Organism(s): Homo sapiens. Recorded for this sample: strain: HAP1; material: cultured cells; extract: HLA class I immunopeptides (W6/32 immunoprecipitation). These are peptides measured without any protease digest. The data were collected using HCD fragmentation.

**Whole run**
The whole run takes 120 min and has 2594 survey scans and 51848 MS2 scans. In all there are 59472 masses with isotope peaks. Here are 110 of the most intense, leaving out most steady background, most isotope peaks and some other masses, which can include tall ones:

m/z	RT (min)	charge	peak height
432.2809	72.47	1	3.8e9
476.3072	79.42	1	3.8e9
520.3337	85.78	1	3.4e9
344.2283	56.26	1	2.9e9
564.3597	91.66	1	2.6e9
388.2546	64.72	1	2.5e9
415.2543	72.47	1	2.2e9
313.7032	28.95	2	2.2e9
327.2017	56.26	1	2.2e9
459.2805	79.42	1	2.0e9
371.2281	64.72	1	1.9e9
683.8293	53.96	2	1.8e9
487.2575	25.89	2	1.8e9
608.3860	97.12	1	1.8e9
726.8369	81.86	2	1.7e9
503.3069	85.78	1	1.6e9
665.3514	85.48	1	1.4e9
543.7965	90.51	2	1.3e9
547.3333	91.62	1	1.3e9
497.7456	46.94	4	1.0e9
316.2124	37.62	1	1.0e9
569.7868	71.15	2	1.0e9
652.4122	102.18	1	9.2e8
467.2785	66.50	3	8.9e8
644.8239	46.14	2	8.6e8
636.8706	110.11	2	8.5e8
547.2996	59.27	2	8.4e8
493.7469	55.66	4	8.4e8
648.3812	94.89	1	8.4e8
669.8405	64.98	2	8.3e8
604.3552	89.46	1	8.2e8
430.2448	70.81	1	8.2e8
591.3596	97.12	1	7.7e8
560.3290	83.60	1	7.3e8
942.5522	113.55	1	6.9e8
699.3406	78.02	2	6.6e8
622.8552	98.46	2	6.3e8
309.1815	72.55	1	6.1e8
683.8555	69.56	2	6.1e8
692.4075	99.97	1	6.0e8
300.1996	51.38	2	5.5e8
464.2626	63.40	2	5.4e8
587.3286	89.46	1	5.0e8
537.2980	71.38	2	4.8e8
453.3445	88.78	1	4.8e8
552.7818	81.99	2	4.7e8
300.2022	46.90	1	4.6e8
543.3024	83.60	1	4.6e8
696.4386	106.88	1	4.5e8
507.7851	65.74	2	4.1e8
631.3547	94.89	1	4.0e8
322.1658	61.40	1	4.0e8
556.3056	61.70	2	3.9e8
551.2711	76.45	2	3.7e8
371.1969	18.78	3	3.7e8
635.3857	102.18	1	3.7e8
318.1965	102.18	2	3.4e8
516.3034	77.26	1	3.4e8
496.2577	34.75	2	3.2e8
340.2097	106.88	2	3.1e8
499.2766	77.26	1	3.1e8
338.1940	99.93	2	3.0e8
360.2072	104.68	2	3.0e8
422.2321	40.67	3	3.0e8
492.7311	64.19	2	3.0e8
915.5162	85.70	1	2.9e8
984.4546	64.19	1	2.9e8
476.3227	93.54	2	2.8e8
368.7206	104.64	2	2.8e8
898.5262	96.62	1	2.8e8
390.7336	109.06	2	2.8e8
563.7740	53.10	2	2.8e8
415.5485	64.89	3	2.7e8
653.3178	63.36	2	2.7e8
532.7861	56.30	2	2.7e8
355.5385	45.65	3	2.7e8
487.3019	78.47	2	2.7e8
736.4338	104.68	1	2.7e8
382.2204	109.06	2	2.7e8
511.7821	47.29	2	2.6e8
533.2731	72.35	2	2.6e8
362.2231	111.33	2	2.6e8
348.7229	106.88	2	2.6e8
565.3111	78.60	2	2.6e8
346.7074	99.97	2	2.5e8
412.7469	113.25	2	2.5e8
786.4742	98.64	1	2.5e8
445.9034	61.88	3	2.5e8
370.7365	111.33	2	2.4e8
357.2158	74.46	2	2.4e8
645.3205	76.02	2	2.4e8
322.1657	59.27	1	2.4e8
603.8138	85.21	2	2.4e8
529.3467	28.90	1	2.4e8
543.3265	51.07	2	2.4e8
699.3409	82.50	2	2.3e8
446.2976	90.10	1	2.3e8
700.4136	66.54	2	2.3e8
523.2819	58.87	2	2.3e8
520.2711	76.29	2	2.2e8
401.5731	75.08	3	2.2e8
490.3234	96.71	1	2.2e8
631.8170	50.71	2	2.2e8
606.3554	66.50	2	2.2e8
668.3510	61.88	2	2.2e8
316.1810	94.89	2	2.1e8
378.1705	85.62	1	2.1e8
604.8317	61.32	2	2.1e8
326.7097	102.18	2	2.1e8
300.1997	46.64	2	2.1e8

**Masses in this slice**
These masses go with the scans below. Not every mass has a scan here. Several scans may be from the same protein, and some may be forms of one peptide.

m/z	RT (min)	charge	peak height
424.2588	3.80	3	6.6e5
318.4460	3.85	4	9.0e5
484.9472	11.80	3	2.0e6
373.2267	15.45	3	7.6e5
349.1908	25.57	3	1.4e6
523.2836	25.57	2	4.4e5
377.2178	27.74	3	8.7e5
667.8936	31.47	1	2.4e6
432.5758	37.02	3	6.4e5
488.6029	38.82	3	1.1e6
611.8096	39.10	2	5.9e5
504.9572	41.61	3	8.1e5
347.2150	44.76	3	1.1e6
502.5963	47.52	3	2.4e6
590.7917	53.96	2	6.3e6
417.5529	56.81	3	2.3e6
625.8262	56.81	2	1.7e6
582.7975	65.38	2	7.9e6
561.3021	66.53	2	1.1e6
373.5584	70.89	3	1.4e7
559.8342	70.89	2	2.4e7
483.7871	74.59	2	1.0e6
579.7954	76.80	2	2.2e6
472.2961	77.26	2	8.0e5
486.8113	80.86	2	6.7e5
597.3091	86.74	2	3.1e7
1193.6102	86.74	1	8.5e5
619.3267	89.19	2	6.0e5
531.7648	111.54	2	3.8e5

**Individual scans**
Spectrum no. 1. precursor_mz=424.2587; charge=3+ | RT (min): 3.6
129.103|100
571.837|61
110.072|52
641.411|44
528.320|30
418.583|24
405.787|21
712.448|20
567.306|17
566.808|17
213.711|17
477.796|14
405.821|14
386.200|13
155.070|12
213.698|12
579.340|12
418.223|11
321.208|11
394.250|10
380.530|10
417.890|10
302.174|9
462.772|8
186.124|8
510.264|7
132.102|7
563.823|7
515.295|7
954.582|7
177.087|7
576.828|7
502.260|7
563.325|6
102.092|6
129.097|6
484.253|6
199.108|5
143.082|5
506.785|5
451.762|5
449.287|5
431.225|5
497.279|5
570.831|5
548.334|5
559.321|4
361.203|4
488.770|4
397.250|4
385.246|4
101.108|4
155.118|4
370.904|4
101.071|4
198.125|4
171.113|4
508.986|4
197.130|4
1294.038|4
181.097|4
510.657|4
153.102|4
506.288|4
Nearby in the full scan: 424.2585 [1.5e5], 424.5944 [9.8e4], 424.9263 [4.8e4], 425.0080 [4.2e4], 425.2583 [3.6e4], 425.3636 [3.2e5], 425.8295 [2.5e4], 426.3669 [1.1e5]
Sequences that fit:
- KSTGGKAPRKQL [99%]
Peak identities: 101.071 Imm-Q, 101.108 a1, 132.102 y1, 198.125 b2-H2O, 199.108 b2-NH3, 321.208 y5++, 418.583 parent-NH3+++, 431.225 b5, 449.287 y8++, 477.796 y9++, 528.320 y10++, 559.321 b6, 563.325 y11-NH3++, 563.823 y11-NH3++ isotope, 571.837 y11++, 641.411 y5, 712.448 y6, 954.582 y9

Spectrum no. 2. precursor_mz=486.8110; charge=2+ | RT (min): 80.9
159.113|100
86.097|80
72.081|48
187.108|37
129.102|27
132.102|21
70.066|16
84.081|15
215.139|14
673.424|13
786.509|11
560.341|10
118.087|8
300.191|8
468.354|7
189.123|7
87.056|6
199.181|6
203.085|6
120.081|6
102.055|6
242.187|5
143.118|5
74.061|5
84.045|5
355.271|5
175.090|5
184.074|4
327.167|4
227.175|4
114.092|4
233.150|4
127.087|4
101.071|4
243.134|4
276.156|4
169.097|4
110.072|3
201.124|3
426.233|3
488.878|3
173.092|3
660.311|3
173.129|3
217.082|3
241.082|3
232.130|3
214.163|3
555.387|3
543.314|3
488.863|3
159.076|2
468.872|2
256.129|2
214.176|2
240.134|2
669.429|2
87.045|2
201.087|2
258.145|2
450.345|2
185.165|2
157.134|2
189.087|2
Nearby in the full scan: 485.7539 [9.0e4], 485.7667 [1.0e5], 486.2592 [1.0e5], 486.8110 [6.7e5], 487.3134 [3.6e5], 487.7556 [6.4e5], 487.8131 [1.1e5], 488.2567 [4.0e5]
Sequences that fit:
- SVILKLSNV [99%]
Peak identities: 72.081 Imm-V, 84.081 Imm-K-NH3, 86.097 Imm-L/I, 87.056 Imm-N, 118.087 y1, 159.113 a2, 169.097 b2-H2O, 173.129 internal LS-CO, 187.108 b2, 199.181 internal IL-CO, 201.124 internal LS, 227.175 internal IL, 232.130 y2, 242.187 internal LK, 300.191 b3, 355.271 internal ILK, 468.354 internal ILKL, 543.314 y5-NH3, 560.341 y5, 673.424 y6, 786.509 y7

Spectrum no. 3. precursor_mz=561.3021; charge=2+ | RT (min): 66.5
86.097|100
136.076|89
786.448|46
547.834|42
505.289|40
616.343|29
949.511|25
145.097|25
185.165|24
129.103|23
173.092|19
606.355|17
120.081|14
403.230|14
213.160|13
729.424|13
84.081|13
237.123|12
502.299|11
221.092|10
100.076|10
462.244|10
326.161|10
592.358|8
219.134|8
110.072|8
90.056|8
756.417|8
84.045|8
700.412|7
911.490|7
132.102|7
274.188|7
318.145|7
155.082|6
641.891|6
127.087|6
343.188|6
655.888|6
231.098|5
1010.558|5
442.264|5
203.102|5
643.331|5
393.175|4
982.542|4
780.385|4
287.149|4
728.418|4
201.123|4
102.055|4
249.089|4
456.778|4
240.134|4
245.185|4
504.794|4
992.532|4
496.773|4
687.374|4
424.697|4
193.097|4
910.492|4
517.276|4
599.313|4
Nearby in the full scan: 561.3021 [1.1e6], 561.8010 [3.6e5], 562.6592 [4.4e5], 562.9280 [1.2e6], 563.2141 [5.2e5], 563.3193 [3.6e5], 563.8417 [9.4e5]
Sequences that fit:
- ATYGLNVERV [99%]
Peak identities: 84.045 Imm-E-H2O, 86.097 Imm-L/I, 100.076 y1-H2O, 102.055 Imm-E, 136.076 Imm-Y, 145.097 a2, 155.082 b2-H2O, 173.092 b2, 193.097 internal YG-CO, 221.092 internal YG, 274.188 y2, 318.145 b3-H2O, 393.175 b4, 403.230 y3, 502.299 y4, 599.313 y5-NH3, 616.343 y5, 729.424 y6, 786.448 y7, 949.511 y8

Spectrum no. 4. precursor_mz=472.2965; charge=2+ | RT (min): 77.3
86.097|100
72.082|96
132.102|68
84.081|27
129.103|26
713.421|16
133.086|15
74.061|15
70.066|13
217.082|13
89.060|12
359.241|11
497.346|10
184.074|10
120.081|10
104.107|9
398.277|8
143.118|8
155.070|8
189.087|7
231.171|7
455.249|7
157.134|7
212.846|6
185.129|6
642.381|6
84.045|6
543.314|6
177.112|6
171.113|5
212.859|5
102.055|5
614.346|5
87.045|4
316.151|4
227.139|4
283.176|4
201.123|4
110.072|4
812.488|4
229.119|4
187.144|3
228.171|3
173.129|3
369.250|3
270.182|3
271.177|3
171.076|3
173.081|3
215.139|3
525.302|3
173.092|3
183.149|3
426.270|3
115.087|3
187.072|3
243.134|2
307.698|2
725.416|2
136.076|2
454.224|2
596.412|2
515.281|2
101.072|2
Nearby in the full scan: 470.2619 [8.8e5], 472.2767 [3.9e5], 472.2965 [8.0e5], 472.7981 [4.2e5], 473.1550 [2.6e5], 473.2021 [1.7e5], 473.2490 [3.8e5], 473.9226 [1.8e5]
Sequences that fit:
- SEVKVVAVI [99%]
Peak identities: 72.082 Imm-V, 84.045 Imm-E-H2O, 84.081 Imm-K-NH3, 86.097 Imm-L/I, 102.055 Imm-E, 132.102 y1, 143.118 internal VA-CO, 171.113 internal VA, 189.087 a2, 201.123 internal EV-CO, 217.082 b2, 228.171 internal VK, 229.119 internal EV, 231.171 y2, 270.182 internal VVA, 316.151 b3, 369.250 internal VVAV, 398.277 internal KVVA, 525.302 b5-H2O, 543.314 b5, 642.381 b6, 713.421 b7, 812.488 b8

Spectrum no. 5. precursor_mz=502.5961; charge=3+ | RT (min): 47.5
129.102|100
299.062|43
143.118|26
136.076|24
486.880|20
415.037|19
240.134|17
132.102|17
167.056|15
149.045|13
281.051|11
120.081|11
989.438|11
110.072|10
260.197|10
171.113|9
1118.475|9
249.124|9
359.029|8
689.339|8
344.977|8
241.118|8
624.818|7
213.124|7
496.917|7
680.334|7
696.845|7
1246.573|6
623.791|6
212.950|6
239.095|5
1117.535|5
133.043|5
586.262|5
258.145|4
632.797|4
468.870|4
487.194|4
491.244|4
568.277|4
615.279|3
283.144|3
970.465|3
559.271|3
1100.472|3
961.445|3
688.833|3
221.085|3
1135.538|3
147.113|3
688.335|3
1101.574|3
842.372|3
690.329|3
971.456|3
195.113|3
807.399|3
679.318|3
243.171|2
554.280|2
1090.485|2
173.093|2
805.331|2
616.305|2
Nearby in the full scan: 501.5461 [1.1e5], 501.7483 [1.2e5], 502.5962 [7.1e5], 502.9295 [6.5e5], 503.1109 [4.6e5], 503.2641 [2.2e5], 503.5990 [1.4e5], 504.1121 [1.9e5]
Sequences that fit:
- KEFYTREYEKL [99%]
Peak identities: 120.081 Imm-F, 132.102 y1, 136.076 Imm-Y, 240.134 b2-H2O, 241.118 b2-NH3, 243.171 y2-NH3, 258.145 b2, 260.197 y2, 496.917 parent-NH3+++, 559.271 b8++, 568.277 b4, 615.279 b9-NH3++, 616.305 y9-NH3++, 623.791 b9++, 624.818 y9++, 680.334 y10-H2O++, 689.339 y10++, 1117.535 b8, 1246.573 b9

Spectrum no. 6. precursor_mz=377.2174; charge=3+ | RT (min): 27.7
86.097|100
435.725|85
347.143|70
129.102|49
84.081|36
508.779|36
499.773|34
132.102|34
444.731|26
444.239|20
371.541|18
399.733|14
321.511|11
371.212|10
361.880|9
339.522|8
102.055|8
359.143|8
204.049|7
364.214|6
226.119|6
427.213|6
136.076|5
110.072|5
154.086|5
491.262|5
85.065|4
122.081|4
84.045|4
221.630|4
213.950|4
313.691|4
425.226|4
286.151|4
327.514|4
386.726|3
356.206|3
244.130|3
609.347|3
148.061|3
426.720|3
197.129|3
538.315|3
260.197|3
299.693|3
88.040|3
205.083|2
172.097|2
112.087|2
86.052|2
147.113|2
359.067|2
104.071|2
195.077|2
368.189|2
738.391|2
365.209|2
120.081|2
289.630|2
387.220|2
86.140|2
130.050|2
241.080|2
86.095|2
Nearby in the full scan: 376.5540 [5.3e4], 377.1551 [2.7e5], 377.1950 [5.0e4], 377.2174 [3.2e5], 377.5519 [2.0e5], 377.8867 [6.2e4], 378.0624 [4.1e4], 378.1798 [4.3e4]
Sequences that fit:
- RERLAEDKL [99%]
Peak identities: 84.045 Imm-E-H2O, 84.081 Imm-K-NH3, 86.097 Imm-L/I, 88.040 Imm-D, 102.055 Imm-E, 112.087 Imm-R-NH3, 132.102 y1, 221.630 b3++, 244.130 internal DK, 260.197 y2, 286.151 b2, 313.691 b5++, 371.212 parent-H2O+++, 371.541 parent-NH3+++, 425.226 b3-NH3, 426.720 b7-H2O++, 427.213 b7-NH3++, 435.725 b7++, 491.262 b8-NH3++, 499.773 b8++, 538.315 b4-NH3, 609.347 b5-NH3, 738.391 b6-NH3

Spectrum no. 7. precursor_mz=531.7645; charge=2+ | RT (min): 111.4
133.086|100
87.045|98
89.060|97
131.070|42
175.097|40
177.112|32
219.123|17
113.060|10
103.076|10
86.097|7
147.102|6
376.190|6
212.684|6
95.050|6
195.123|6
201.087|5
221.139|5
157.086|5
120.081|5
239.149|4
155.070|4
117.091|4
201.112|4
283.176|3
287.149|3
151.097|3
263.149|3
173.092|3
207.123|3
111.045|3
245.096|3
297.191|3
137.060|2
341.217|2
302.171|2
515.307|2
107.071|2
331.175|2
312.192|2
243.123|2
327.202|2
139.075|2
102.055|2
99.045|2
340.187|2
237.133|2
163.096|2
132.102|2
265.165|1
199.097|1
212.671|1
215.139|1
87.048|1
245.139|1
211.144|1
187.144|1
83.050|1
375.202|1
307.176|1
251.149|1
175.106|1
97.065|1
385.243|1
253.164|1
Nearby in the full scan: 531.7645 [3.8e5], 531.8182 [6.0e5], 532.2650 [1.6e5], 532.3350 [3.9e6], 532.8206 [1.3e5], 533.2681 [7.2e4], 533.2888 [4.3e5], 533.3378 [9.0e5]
Sequences that fit:
- AEFPLEPM(+15.99)L [80%]
- something else [20%]
Peak identities: 86.097 Imm-L/I, 102.055 Imm-E, 120.081 Imm-F, 132.102 y1, 173.092 a2, 201.087 b2, 215.139 y2-CH4SO, 312.192 y3-CH4SO, 376.190 y3

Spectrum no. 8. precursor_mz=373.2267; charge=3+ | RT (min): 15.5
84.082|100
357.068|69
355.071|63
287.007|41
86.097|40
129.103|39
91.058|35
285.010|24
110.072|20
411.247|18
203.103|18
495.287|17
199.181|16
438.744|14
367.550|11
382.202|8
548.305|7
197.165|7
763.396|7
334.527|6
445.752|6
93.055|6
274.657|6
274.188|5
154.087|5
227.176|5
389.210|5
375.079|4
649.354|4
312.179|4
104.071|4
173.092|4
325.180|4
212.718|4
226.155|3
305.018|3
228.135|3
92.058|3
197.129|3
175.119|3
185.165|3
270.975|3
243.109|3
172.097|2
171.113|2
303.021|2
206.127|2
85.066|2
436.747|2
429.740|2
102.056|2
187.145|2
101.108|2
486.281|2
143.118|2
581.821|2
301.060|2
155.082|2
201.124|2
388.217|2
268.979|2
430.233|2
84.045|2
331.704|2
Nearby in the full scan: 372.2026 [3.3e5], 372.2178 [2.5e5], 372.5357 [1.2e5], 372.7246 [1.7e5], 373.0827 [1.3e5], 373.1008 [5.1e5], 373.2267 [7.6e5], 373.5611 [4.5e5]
Sequences that fit:
- KLLNTHHRV [99%]
Peak identities: 84.082 Imm-K-NH3, 86.097 Imm-L/I, 101.108 a1, 110.072 Imm-H, 206.127 y3++, 226.155 b4-H2O++, 274.188 y2, 274.657 y4++, 325.180 y5++, 367.550 parent-NH3+++, 382.202 y6++, 411.247 y3, 429.740 y7-H2O++, 430.233 y7-NH3++, 438.744 y7++, 486.281 y8-H2O++, 495.287 y8++, 548.305 y4, 649.354 y5, 763.396 y6

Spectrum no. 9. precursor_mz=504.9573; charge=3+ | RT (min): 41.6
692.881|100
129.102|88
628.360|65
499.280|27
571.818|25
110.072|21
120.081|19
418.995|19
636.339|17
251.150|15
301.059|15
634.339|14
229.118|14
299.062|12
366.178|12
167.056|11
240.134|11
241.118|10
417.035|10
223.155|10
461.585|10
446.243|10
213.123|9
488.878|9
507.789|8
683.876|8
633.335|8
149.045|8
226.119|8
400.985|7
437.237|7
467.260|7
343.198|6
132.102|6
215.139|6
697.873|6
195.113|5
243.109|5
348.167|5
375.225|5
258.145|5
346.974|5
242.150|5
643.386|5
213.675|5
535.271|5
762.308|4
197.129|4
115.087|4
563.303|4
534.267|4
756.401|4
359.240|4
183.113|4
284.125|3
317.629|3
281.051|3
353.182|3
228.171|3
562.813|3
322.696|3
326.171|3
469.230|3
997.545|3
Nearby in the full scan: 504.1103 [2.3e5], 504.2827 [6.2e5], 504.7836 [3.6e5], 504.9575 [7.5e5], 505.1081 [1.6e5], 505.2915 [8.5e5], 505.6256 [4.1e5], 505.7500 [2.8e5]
Sequences that fit:
- KEIQLQERERAL [99%]
Peak identities: 132.102 y1, 240.134 b2-H2O, 241.118 b2-NH3, 258.145 b2, 322.696 y5++, 359.240 y3, 507.789 y8++, 562.813 y9-H2O++, 563.303 y9-NH3++, 571.818 y9++, 628.360 y10++, 683.876 y11-H2O++, 692.881 y11++, 756.401 y6-NH3, 997.545 y8-NH3

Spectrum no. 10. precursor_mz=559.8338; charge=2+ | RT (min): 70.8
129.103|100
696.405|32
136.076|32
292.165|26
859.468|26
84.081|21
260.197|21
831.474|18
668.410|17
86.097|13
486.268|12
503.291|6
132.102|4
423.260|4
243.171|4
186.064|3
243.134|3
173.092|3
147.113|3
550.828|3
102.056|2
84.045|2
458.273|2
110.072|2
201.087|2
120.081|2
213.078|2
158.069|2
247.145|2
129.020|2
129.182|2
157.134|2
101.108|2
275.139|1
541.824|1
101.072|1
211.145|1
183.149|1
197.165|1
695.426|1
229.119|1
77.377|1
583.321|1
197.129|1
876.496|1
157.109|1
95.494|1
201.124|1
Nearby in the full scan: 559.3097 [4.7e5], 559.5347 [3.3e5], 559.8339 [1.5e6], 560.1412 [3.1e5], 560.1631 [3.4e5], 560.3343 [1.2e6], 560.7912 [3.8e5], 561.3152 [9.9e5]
Sequences that fit:
- RESLPIYKL [99%]
Peak identities: 84.045 Imm-E-H2O, 84.081 Imm-K-NH3, 86.097 Imm-L/I, 101.108 Imm-K, 102.056 Imm-E, 132.102 y1, 136.076 Imm-Y, 183.149 internal LP-CO, 201.124 internal SL, 211.145 internal LP, 243.171 y2-NH3, 260.197 y2, 292.165 b5++, 423.260 y3, 458.273 a4, 486.268 b4, 550.828 parent-H2O++, 583.321 b5, 668.410 a6, 696.405 b6, 831.474 a7, 859.468 b7

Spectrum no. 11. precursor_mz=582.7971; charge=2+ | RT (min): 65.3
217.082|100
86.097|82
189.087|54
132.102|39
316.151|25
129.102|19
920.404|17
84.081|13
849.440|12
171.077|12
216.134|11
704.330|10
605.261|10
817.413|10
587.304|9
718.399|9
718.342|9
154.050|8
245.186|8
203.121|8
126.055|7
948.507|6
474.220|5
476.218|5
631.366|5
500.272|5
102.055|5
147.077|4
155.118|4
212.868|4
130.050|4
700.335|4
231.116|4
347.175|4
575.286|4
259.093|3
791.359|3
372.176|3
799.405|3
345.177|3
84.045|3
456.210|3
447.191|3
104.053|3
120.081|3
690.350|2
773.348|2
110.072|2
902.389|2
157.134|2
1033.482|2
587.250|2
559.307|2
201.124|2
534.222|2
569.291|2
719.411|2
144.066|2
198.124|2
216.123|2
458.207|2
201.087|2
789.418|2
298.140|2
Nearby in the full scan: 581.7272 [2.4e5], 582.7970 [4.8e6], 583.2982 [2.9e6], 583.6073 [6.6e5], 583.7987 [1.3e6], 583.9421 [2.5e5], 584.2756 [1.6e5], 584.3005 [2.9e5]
Sequences that fit:
- SEVMSKEEIL [99%]
Peak identities: 84.045 Imm-E-H2O, 84.081 Imm-K-NH3, 86.097 Imm-L/I, 102.055 Imm-E, 104.053 Imm-M, 132.102 y1, 189.087 a2, 198.124 internal SK-H2O, 203.121 internal VM-CO, 216.134 internal SK, 217.082 b2, 231.116 internal VM, 245.186 y2, 259.093 internal EE, 298.140 b3-H2O, 316.151 b3, 345.177 internal SKE, 347.175 internal MSK, 372.176 internal EEI, 447.191 b4, 474.220 internal SKEE, 476.218 internal MSKE, 500.272 internal KEEI, 534.222 b5, 631.366 y5, 718.399 y6, 773.348 b7-H2O, 791.359 b7, 849.440 y7, 902.389 b8-H2O, 920.404 b8, 948.507 y8, 1033.482 b9

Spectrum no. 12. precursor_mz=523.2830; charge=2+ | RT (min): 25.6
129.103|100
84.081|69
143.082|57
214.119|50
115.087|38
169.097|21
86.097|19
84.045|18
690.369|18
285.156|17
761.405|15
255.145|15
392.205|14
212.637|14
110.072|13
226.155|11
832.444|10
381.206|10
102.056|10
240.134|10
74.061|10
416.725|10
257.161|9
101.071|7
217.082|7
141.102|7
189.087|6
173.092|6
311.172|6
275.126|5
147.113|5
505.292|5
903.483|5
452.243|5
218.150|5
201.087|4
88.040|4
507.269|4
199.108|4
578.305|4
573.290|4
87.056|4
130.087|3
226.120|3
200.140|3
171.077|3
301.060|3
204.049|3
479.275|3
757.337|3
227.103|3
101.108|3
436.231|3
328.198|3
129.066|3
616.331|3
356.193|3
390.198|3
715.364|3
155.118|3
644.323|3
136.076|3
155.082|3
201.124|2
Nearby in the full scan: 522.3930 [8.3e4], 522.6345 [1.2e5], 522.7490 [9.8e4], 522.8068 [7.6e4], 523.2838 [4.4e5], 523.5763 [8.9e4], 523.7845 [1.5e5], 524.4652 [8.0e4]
Sequences that fit:
- AAAAAGQIHHV [99%]
Peak identities: 84.045 Imm-Q-NH3, 86.097 Imm-L/I, 101.071 Imm-Q, 110.072 Imm-H, 115.087 a2, 129.066 internal AG, 143.082 b2, 214.119 b3, 255.145 y2, 257.161 a4, 275.126 internal HH, 285.156 b4, 328.198 a5, 356.193 b5, 381.206 y7++, 392.205 y3, 416.725 y8++, 436.231 internal GQIH, 452.243 y9++, 505.292 y4, 690.369 y6, 761.405 y7, 832.444 y8, 903.483 y9

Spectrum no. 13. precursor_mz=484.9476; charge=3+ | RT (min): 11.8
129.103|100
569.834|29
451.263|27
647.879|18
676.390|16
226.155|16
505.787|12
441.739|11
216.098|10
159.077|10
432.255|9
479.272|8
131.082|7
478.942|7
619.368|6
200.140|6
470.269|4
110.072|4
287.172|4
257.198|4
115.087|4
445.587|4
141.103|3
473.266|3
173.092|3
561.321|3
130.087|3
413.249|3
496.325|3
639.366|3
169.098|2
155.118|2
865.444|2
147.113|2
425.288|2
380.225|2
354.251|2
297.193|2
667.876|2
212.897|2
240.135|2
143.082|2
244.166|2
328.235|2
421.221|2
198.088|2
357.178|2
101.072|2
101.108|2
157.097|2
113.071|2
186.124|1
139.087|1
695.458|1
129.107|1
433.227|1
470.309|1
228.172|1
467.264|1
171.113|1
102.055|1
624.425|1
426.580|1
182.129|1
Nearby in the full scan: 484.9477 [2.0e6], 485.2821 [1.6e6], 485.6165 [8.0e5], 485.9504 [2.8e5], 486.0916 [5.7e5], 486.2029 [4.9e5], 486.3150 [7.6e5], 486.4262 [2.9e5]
Sequences that fit:
- TGGVKKPHRYRPG [99%]
Peak identities: 101.108 Imm-K, 110.072 Imm-H, 131.082 a2, 159.077 b2, 173.092 y2, 198.088 b3-H2O, 216.098 b3, 354.251 internal KKP, 413.249 y10+++, 432.255 y11+++, 433.227 y7-NH3++, 441.739 y7++, 451.263 y12+++, 478.942 parent-H2O+++, 479.272 parent-NH3+++, 505.787 y8++, 561.321 y9-NH3++, 569.834 y9++, 619.368 y10++, 639.366 y11-NH3++, 647.879 y11++, 667.876 y12-NH3++, 676.390 y12++, 865.444 y7-NH3

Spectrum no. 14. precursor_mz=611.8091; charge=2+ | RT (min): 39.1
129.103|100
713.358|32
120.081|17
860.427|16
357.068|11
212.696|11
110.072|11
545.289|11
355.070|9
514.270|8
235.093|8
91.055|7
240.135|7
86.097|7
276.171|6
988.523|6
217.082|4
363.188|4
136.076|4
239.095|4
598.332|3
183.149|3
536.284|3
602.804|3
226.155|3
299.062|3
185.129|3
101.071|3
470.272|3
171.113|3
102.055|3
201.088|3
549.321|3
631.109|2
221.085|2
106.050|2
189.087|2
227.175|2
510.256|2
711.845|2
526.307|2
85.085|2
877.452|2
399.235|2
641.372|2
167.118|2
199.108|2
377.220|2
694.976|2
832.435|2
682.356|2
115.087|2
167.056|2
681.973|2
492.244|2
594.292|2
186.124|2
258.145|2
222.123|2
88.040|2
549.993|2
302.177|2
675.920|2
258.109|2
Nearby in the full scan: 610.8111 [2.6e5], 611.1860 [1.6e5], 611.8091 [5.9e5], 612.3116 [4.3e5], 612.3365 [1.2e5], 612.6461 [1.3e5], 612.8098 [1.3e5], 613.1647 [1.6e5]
Sequences that fit:
- REIAQDFKTD [99%]
Peak identities: 86.097 Imm-L/I, 88.040 Imm-D, 101.071 Imm-Q, 102.055 Imm-E, 120.081 Imm-F, 217.082 y2-H2O, 235.093 y2, 363.188 y3, 377.220 internal FKT, 399.235 b3, 470.272 b4, 492.244 y4-H2O, 510.256 y4, 536.284 b9-H2O++, 545.289 b9++, 598.332 b5, 602.804 parent-H2O++, 713.358 b6, 832.435 a7, 860.427 b7, 988.523 b8

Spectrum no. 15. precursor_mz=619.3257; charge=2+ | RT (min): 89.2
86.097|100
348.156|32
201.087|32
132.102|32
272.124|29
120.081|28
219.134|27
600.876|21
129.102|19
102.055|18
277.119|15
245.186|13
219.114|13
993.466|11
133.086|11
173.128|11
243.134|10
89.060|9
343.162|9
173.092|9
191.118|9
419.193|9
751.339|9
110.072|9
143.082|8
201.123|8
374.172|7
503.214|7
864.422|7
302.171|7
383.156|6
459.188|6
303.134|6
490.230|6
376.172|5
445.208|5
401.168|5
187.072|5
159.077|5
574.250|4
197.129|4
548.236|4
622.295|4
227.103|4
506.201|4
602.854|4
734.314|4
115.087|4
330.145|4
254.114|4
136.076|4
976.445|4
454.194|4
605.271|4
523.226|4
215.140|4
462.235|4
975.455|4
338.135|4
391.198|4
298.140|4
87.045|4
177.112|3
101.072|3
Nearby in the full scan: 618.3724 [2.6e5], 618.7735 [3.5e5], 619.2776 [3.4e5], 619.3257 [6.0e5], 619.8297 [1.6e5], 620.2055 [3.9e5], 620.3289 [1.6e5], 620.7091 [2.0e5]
Sequences that fit:
- QEHQVELELL [98%]
Peak identities: 86.097 Imm-L/I, 101.072 a1, 102.055 Imm-E, 110.072 Imm-H, 132.102 y1, 245.186 y2, 376.172 b6++, 506.201 b4-NH3, 523.226 b4, 605.271 b5-NH3, 622.295 b5, 734.314 b6-NH3, 751.339 b6, 864.422 b7, 975.455 b8-H2O, 976.445 b8-NH3, 993.466 b8

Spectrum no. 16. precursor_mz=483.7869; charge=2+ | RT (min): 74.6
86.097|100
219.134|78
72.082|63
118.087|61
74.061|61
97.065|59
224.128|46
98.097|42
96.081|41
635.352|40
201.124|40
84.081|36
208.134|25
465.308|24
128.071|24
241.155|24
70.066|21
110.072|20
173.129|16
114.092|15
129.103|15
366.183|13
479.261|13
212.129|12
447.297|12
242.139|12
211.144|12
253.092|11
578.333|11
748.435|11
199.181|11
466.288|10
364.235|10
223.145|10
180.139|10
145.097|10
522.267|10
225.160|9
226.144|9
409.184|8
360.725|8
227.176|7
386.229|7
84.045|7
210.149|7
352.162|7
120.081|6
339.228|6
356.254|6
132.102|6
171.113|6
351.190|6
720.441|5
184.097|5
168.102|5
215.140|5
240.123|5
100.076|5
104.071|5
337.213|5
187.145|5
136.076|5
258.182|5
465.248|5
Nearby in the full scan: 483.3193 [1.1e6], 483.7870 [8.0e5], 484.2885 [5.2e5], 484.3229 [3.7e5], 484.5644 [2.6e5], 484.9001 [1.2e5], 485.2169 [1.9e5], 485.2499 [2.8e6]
Sequences that fit:
- IIHDVGITV [99%]
Peak identities: 72.082 Imm-V, 74.061 Imm-T, 86.097 Imm-L/I, 100.076 y1-H2O, 110.072 Imm-H, 118.087 y1, 199.181 a2, 201.124 y2-H2O, 219.134 y2, 227.176 b2, 352.162 internal HDV, 364.235 b3, 409.184 internal HDVG, 465.248 internal IHDV, 479.261 b4, 578.333 b5, 635.352 b6, 720.441 a7, 748.435 b7

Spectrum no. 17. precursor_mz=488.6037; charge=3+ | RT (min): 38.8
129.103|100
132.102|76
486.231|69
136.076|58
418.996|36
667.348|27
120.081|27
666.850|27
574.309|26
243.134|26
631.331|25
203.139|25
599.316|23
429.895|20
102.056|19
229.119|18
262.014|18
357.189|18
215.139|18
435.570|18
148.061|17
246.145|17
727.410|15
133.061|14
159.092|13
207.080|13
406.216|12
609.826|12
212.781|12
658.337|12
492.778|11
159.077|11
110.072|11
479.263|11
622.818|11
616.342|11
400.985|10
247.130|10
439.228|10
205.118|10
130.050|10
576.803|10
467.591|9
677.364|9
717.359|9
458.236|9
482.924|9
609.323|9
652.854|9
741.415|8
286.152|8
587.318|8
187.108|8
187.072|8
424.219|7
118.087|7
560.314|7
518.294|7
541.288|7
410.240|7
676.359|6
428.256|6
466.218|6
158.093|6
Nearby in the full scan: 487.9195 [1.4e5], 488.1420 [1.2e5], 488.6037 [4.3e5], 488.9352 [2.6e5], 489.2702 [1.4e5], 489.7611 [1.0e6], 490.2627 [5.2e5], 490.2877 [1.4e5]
Sequences that fit:
- REAELKKEYNAL [99%]
Peak identities: 102.056 Imm-E, 132.102 y1, 136.076 Imm-Y, 203.139 y2, 286.152 b2, 357.189 b3, 428.256 b7++, 458.236 a4, 482.924 parent-NH3+++, 486.231 b4, 492.778 b8++, 574.309 b9++, 599.316 b5, 622.818 b10-NH3++, 631.331 b10++, 658.337 b11-NH3++, 666.850 b11++, 667.348 b11++ isotope, 727.410 b6

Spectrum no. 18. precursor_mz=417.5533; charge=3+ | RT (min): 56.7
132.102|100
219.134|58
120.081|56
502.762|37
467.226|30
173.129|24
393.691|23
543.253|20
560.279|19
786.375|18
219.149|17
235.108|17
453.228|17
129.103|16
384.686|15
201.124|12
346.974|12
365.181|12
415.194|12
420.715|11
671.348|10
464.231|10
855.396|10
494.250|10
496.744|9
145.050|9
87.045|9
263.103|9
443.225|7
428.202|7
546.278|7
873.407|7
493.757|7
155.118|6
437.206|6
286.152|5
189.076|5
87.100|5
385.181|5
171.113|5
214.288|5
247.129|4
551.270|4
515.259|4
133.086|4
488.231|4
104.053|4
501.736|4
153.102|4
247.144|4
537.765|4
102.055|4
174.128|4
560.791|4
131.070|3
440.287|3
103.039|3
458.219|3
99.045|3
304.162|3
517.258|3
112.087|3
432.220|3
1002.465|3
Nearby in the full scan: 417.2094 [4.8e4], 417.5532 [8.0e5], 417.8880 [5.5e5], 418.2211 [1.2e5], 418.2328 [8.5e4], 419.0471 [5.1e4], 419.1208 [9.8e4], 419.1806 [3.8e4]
Sequences that fit:
- REEQKDFVSL [99%]
Peak identities: 102.055 Imm-E, 112.087 Imm-R-NH3, 120.081 Imm-F, 132.102 y1, 201.124 y2-H2O, 219.134 y2, 219.149 internal FV-CO, 235.108 internal DF-CO, 247.144 internal FV, 263.103 internal DF, 286.152 b2, 384.686 b6-H2O++, 385.181 b6-NH3++, 393.691 b6++, 415.194 b3, 458.219 b7-H2O++, 467.226 b7++, 515.259 a4, 543.253 b4, 551.270 b9-H2O++, 560.279 b9++, 671.348 b5, 786.375 b6

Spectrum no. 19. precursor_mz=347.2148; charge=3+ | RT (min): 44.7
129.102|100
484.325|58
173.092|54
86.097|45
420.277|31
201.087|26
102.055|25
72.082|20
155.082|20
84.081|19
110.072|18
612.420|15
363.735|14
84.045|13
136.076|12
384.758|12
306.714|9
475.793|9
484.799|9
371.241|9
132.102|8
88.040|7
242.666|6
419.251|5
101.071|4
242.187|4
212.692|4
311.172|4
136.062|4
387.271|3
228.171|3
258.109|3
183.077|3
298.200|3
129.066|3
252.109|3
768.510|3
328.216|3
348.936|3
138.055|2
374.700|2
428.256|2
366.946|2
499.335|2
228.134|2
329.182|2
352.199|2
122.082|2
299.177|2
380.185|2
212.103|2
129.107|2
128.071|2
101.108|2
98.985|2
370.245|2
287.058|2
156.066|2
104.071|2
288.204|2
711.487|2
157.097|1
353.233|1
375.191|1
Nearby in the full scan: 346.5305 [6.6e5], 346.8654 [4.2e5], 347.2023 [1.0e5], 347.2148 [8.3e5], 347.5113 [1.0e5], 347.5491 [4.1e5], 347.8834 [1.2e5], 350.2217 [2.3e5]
Sequences that fit:
- AEAGVKPVRL [99%]
Peak identities: 72.082 Imm-V, 84.045 Imm-E-H2O, 84.081 Imm-K-NH3, 86.097 Imm-L/I, 101.071 internal AG-CO, 101.108 Imm-K, 102.055 Imm-E, 129.066 internal AG, 129.102 internal GV-CO, 132.102 y1, 157.097 internal GV, 173.092 a2, 183.077 b2-H2O, 201.087 b2, 228.134 internal AGV, 228.171 internal VK, 242.666 y4++, 258.109 internal EAG, 288.204 y2, 298.200 y5-NH3++, 306.714 y5++, 353.233 internal PVR, 370.245 y3-NH3, 384.758 y7++, 387.271 y3, 420.277 y8++, 475.793 y9-H2O++, 484.325 y4, 484.799 y9++, 612.420 y5, 711.487 y6, 768.510 y7

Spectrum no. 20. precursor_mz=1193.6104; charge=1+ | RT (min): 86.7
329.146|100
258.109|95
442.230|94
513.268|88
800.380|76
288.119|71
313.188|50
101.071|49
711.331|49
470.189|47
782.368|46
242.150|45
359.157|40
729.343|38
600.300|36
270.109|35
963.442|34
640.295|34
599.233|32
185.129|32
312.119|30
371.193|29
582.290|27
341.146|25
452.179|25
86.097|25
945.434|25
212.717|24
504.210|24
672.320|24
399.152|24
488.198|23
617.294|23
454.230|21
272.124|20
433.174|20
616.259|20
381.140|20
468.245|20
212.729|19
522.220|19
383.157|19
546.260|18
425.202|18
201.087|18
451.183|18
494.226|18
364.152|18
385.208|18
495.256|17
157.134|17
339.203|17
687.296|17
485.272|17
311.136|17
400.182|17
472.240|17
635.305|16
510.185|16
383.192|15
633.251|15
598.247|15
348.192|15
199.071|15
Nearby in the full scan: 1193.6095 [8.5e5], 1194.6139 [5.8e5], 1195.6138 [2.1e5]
Sequences that fit:
- ALQEASEAYLV [99%]
Peak identities: 86.097 Imm-L/I, 101.071 Imm-Q, 157.134 a2, 185.129 b2, 270.109 internal EAS-H2O, 288.119 internal EAS, 311.136 internal QEA-H2O, 313.188 b3, 329.146 internal QEA, 348.192 internal AYL, 359.157 internal ASEA, 364.152 internal EAY, 371.193 internal LQE, 442.230 b4, 451.183 internal SEAY, 485.272 a5, 495.256 b5-H2O, 513.268 b5, 582.290 b6-H2O, 600.300 b6, 711.331 b7-H2O, 729.343 b7, 782.368 b8-H2O, 800.380 b8, 945.434 b9-H2O, 963.442 b9

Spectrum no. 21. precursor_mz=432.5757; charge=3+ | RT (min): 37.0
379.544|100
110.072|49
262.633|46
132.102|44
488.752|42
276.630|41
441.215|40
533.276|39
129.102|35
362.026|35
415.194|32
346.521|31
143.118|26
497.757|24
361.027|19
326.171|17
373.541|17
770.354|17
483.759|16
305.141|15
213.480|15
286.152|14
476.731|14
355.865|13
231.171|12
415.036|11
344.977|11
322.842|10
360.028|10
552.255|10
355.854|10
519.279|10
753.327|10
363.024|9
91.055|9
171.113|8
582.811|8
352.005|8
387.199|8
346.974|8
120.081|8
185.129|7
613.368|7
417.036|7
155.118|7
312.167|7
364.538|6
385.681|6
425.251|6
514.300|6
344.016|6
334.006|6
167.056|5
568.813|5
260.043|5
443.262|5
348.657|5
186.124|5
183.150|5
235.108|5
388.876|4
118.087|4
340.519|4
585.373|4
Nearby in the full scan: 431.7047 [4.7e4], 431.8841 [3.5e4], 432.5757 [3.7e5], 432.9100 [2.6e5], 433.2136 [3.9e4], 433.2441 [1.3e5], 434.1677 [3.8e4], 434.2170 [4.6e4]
Sequences that fit:
- REEHGSGKIAVI [99%]
Peak identities: 110.072 Imm-H, 132.102 y1, 231.171 y2, 276.630 b4++, 286.152 b2, 305.141 b5++, 348.657 b6++, 387.199 a3, 415.194 b3, 441.215 b8++, 488.752 b9-H2O++, 497.757 b9++, 533.276 b10++, 552.255 b4, 582.811 b11++, 753.327 b7

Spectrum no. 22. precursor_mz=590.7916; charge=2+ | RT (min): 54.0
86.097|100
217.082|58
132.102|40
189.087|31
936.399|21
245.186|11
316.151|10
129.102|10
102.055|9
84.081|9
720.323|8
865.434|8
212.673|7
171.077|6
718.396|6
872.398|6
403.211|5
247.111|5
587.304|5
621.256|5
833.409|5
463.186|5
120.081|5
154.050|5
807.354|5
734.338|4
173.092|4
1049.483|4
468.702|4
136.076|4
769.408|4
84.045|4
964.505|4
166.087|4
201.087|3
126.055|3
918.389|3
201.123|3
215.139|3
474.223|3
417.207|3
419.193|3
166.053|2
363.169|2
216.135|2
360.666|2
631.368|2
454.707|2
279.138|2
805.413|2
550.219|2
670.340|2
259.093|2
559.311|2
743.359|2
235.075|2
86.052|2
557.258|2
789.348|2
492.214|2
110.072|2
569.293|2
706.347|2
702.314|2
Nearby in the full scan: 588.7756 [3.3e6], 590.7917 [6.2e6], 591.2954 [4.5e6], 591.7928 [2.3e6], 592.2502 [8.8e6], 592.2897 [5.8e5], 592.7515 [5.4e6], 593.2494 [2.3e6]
Relative to scan 11, the neutral mass is about 15.99 Da heavier. The peaks in common include scan 11's b2, b3, y1, y2, y5 and y6. Moved by the same mass: that scan's b4 to 463.186, b5 to 550.219, b7 to 807.354, b8 to 936.399, b9 to 1049.483.
Sequences that fit:
- SEVM(+15.99)SKEEIL [90%]
Peak identities: 84.045 Imm-E-H2O, 84.081 Imm-K-NH3, 86.097 Imm-L/I, 102.055 Imm-E, 132.102 y1, 189.087 a2, 216.135 internal SK, 217.082 b2, 235.075 internal M(+15.99)S, 245.186 y2, 247.111 internal VM(+15.99), 259.093 internal EE, 316.151 b3, 363.169 internal M(+15.99)SK, 463.186 b4, 468.702 b8++, 474.223 internal SKEE, 492.214 internal M(+15.99)SKE, 550.219 b5, 631.368 y5, 718.396 y6, 743.359 b7-CH4SO, 789.348 b7-H2O, 807.354 b7, 865.434 y7, 872.398 b8-CH4SO, 918.389 b8-H2O, 936.399 b8, 964.505 y8, 1049.483 b9

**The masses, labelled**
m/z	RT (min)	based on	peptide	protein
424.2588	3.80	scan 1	KSTGGKAPRKQL	H3-3A (or a close relative)
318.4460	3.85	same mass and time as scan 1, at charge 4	KSTGGKAPRKQL	H3-3A (or a close relative)
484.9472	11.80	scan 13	TGGVKKPHRYRPG	H3-3A (or a close relative)
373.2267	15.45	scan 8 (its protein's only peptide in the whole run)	KLLNTHHRV	SDF2L1 (rests on one peptide)
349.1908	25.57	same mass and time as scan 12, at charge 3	AAAAAGQIHHV	SPTLC2
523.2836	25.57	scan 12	AAAAAGQIHHV	SPTLC2
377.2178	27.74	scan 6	RERLAEDKL	NEK2
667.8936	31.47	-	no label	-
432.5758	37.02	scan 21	REEHGSGKIAVI	ELP3
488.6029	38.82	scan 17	REAELKKEYNAL	SPAG9
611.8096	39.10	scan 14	REIAQDFKTD	H3-3A (or a close relative)
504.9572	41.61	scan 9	KEIQLQERERAL	NEK2
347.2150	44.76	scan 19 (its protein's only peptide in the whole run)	AEAGVKPVRL	MED26 (rests on one peptide)
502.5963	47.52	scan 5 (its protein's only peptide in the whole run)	KEFYTREYEKL	MTUS1 (rests on one peptide)
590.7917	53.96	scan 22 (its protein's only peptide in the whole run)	SEVM(+15.99)SKEEIL	HELLS (rests on one peptide)
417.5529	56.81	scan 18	REEQKDFVSL	SPTLC2
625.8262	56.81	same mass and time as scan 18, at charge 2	REEQKDFVSL	SPTLC2
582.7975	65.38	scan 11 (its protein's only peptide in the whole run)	SEVMSKEEIL	HELLS (rests on one peptide)
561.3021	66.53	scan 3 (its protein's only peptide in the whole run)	ATYGLNVERV	AGAP1 (or a close relative) (rests on one peptide)
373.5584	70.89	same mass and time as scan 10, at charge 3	RESLPIYKL	DHX8
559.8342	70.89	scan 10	RESLPIYKL	DHX8
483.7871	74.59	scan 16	IIHDVGITV	ARMCX5
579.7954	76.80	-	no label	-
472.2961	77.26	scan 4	SEVKVVAVI	ARMCX5
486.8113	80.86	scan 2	SVILKLSNV	NOC2L
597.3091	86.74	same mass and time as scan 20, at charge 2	ALQEASEAYLV	H3-3A (or a close relative)
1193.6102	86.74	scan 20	ALQEASEAYLV	H3-3A (or a close relative)
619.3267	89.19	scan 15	QEHQVELELL	SPAG9
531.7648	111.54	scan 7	AEFPLEPM(+15.99)L (uncertain)	DHX8, if the peptide is right

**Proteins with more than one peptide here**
- Scans 1, 13, 14 and 20: 4 peptides of Histone H3.3 (H3-3A, P84243). These scans cover residues 10-21, 33-45, 73-82 and 92-102 of its 136 residues. Each could also come from a close relative.
- Scans 4 and 16: 2 peptides of Armadillo repeat-containing X-linked protein 5 (ARMCX5, Q6P1M9). These scans cover residues 122-130 and 347-355 of its 558 residues.
- Scans 6 and 9: 2 peptides of Serine/threonine-protein kinase Nek2 (NEK2, P51955). These scans cover residues 309-320 and 337-345 of its 445 residues.
- Scans 12 and 18: 2 peptides of Serine palmitoyltransferase 2 (SPTLC2, O15270). These scans cover residues 38-48 and 105-114 of its 562 residues.
- Scans 15 and 17: 2 peptides of C-Jun-amino-terminal kinase-interacting protein 4 (SPAG9, O60271). These scans cover residues 69-78 and 148-159 of its 1321 residues.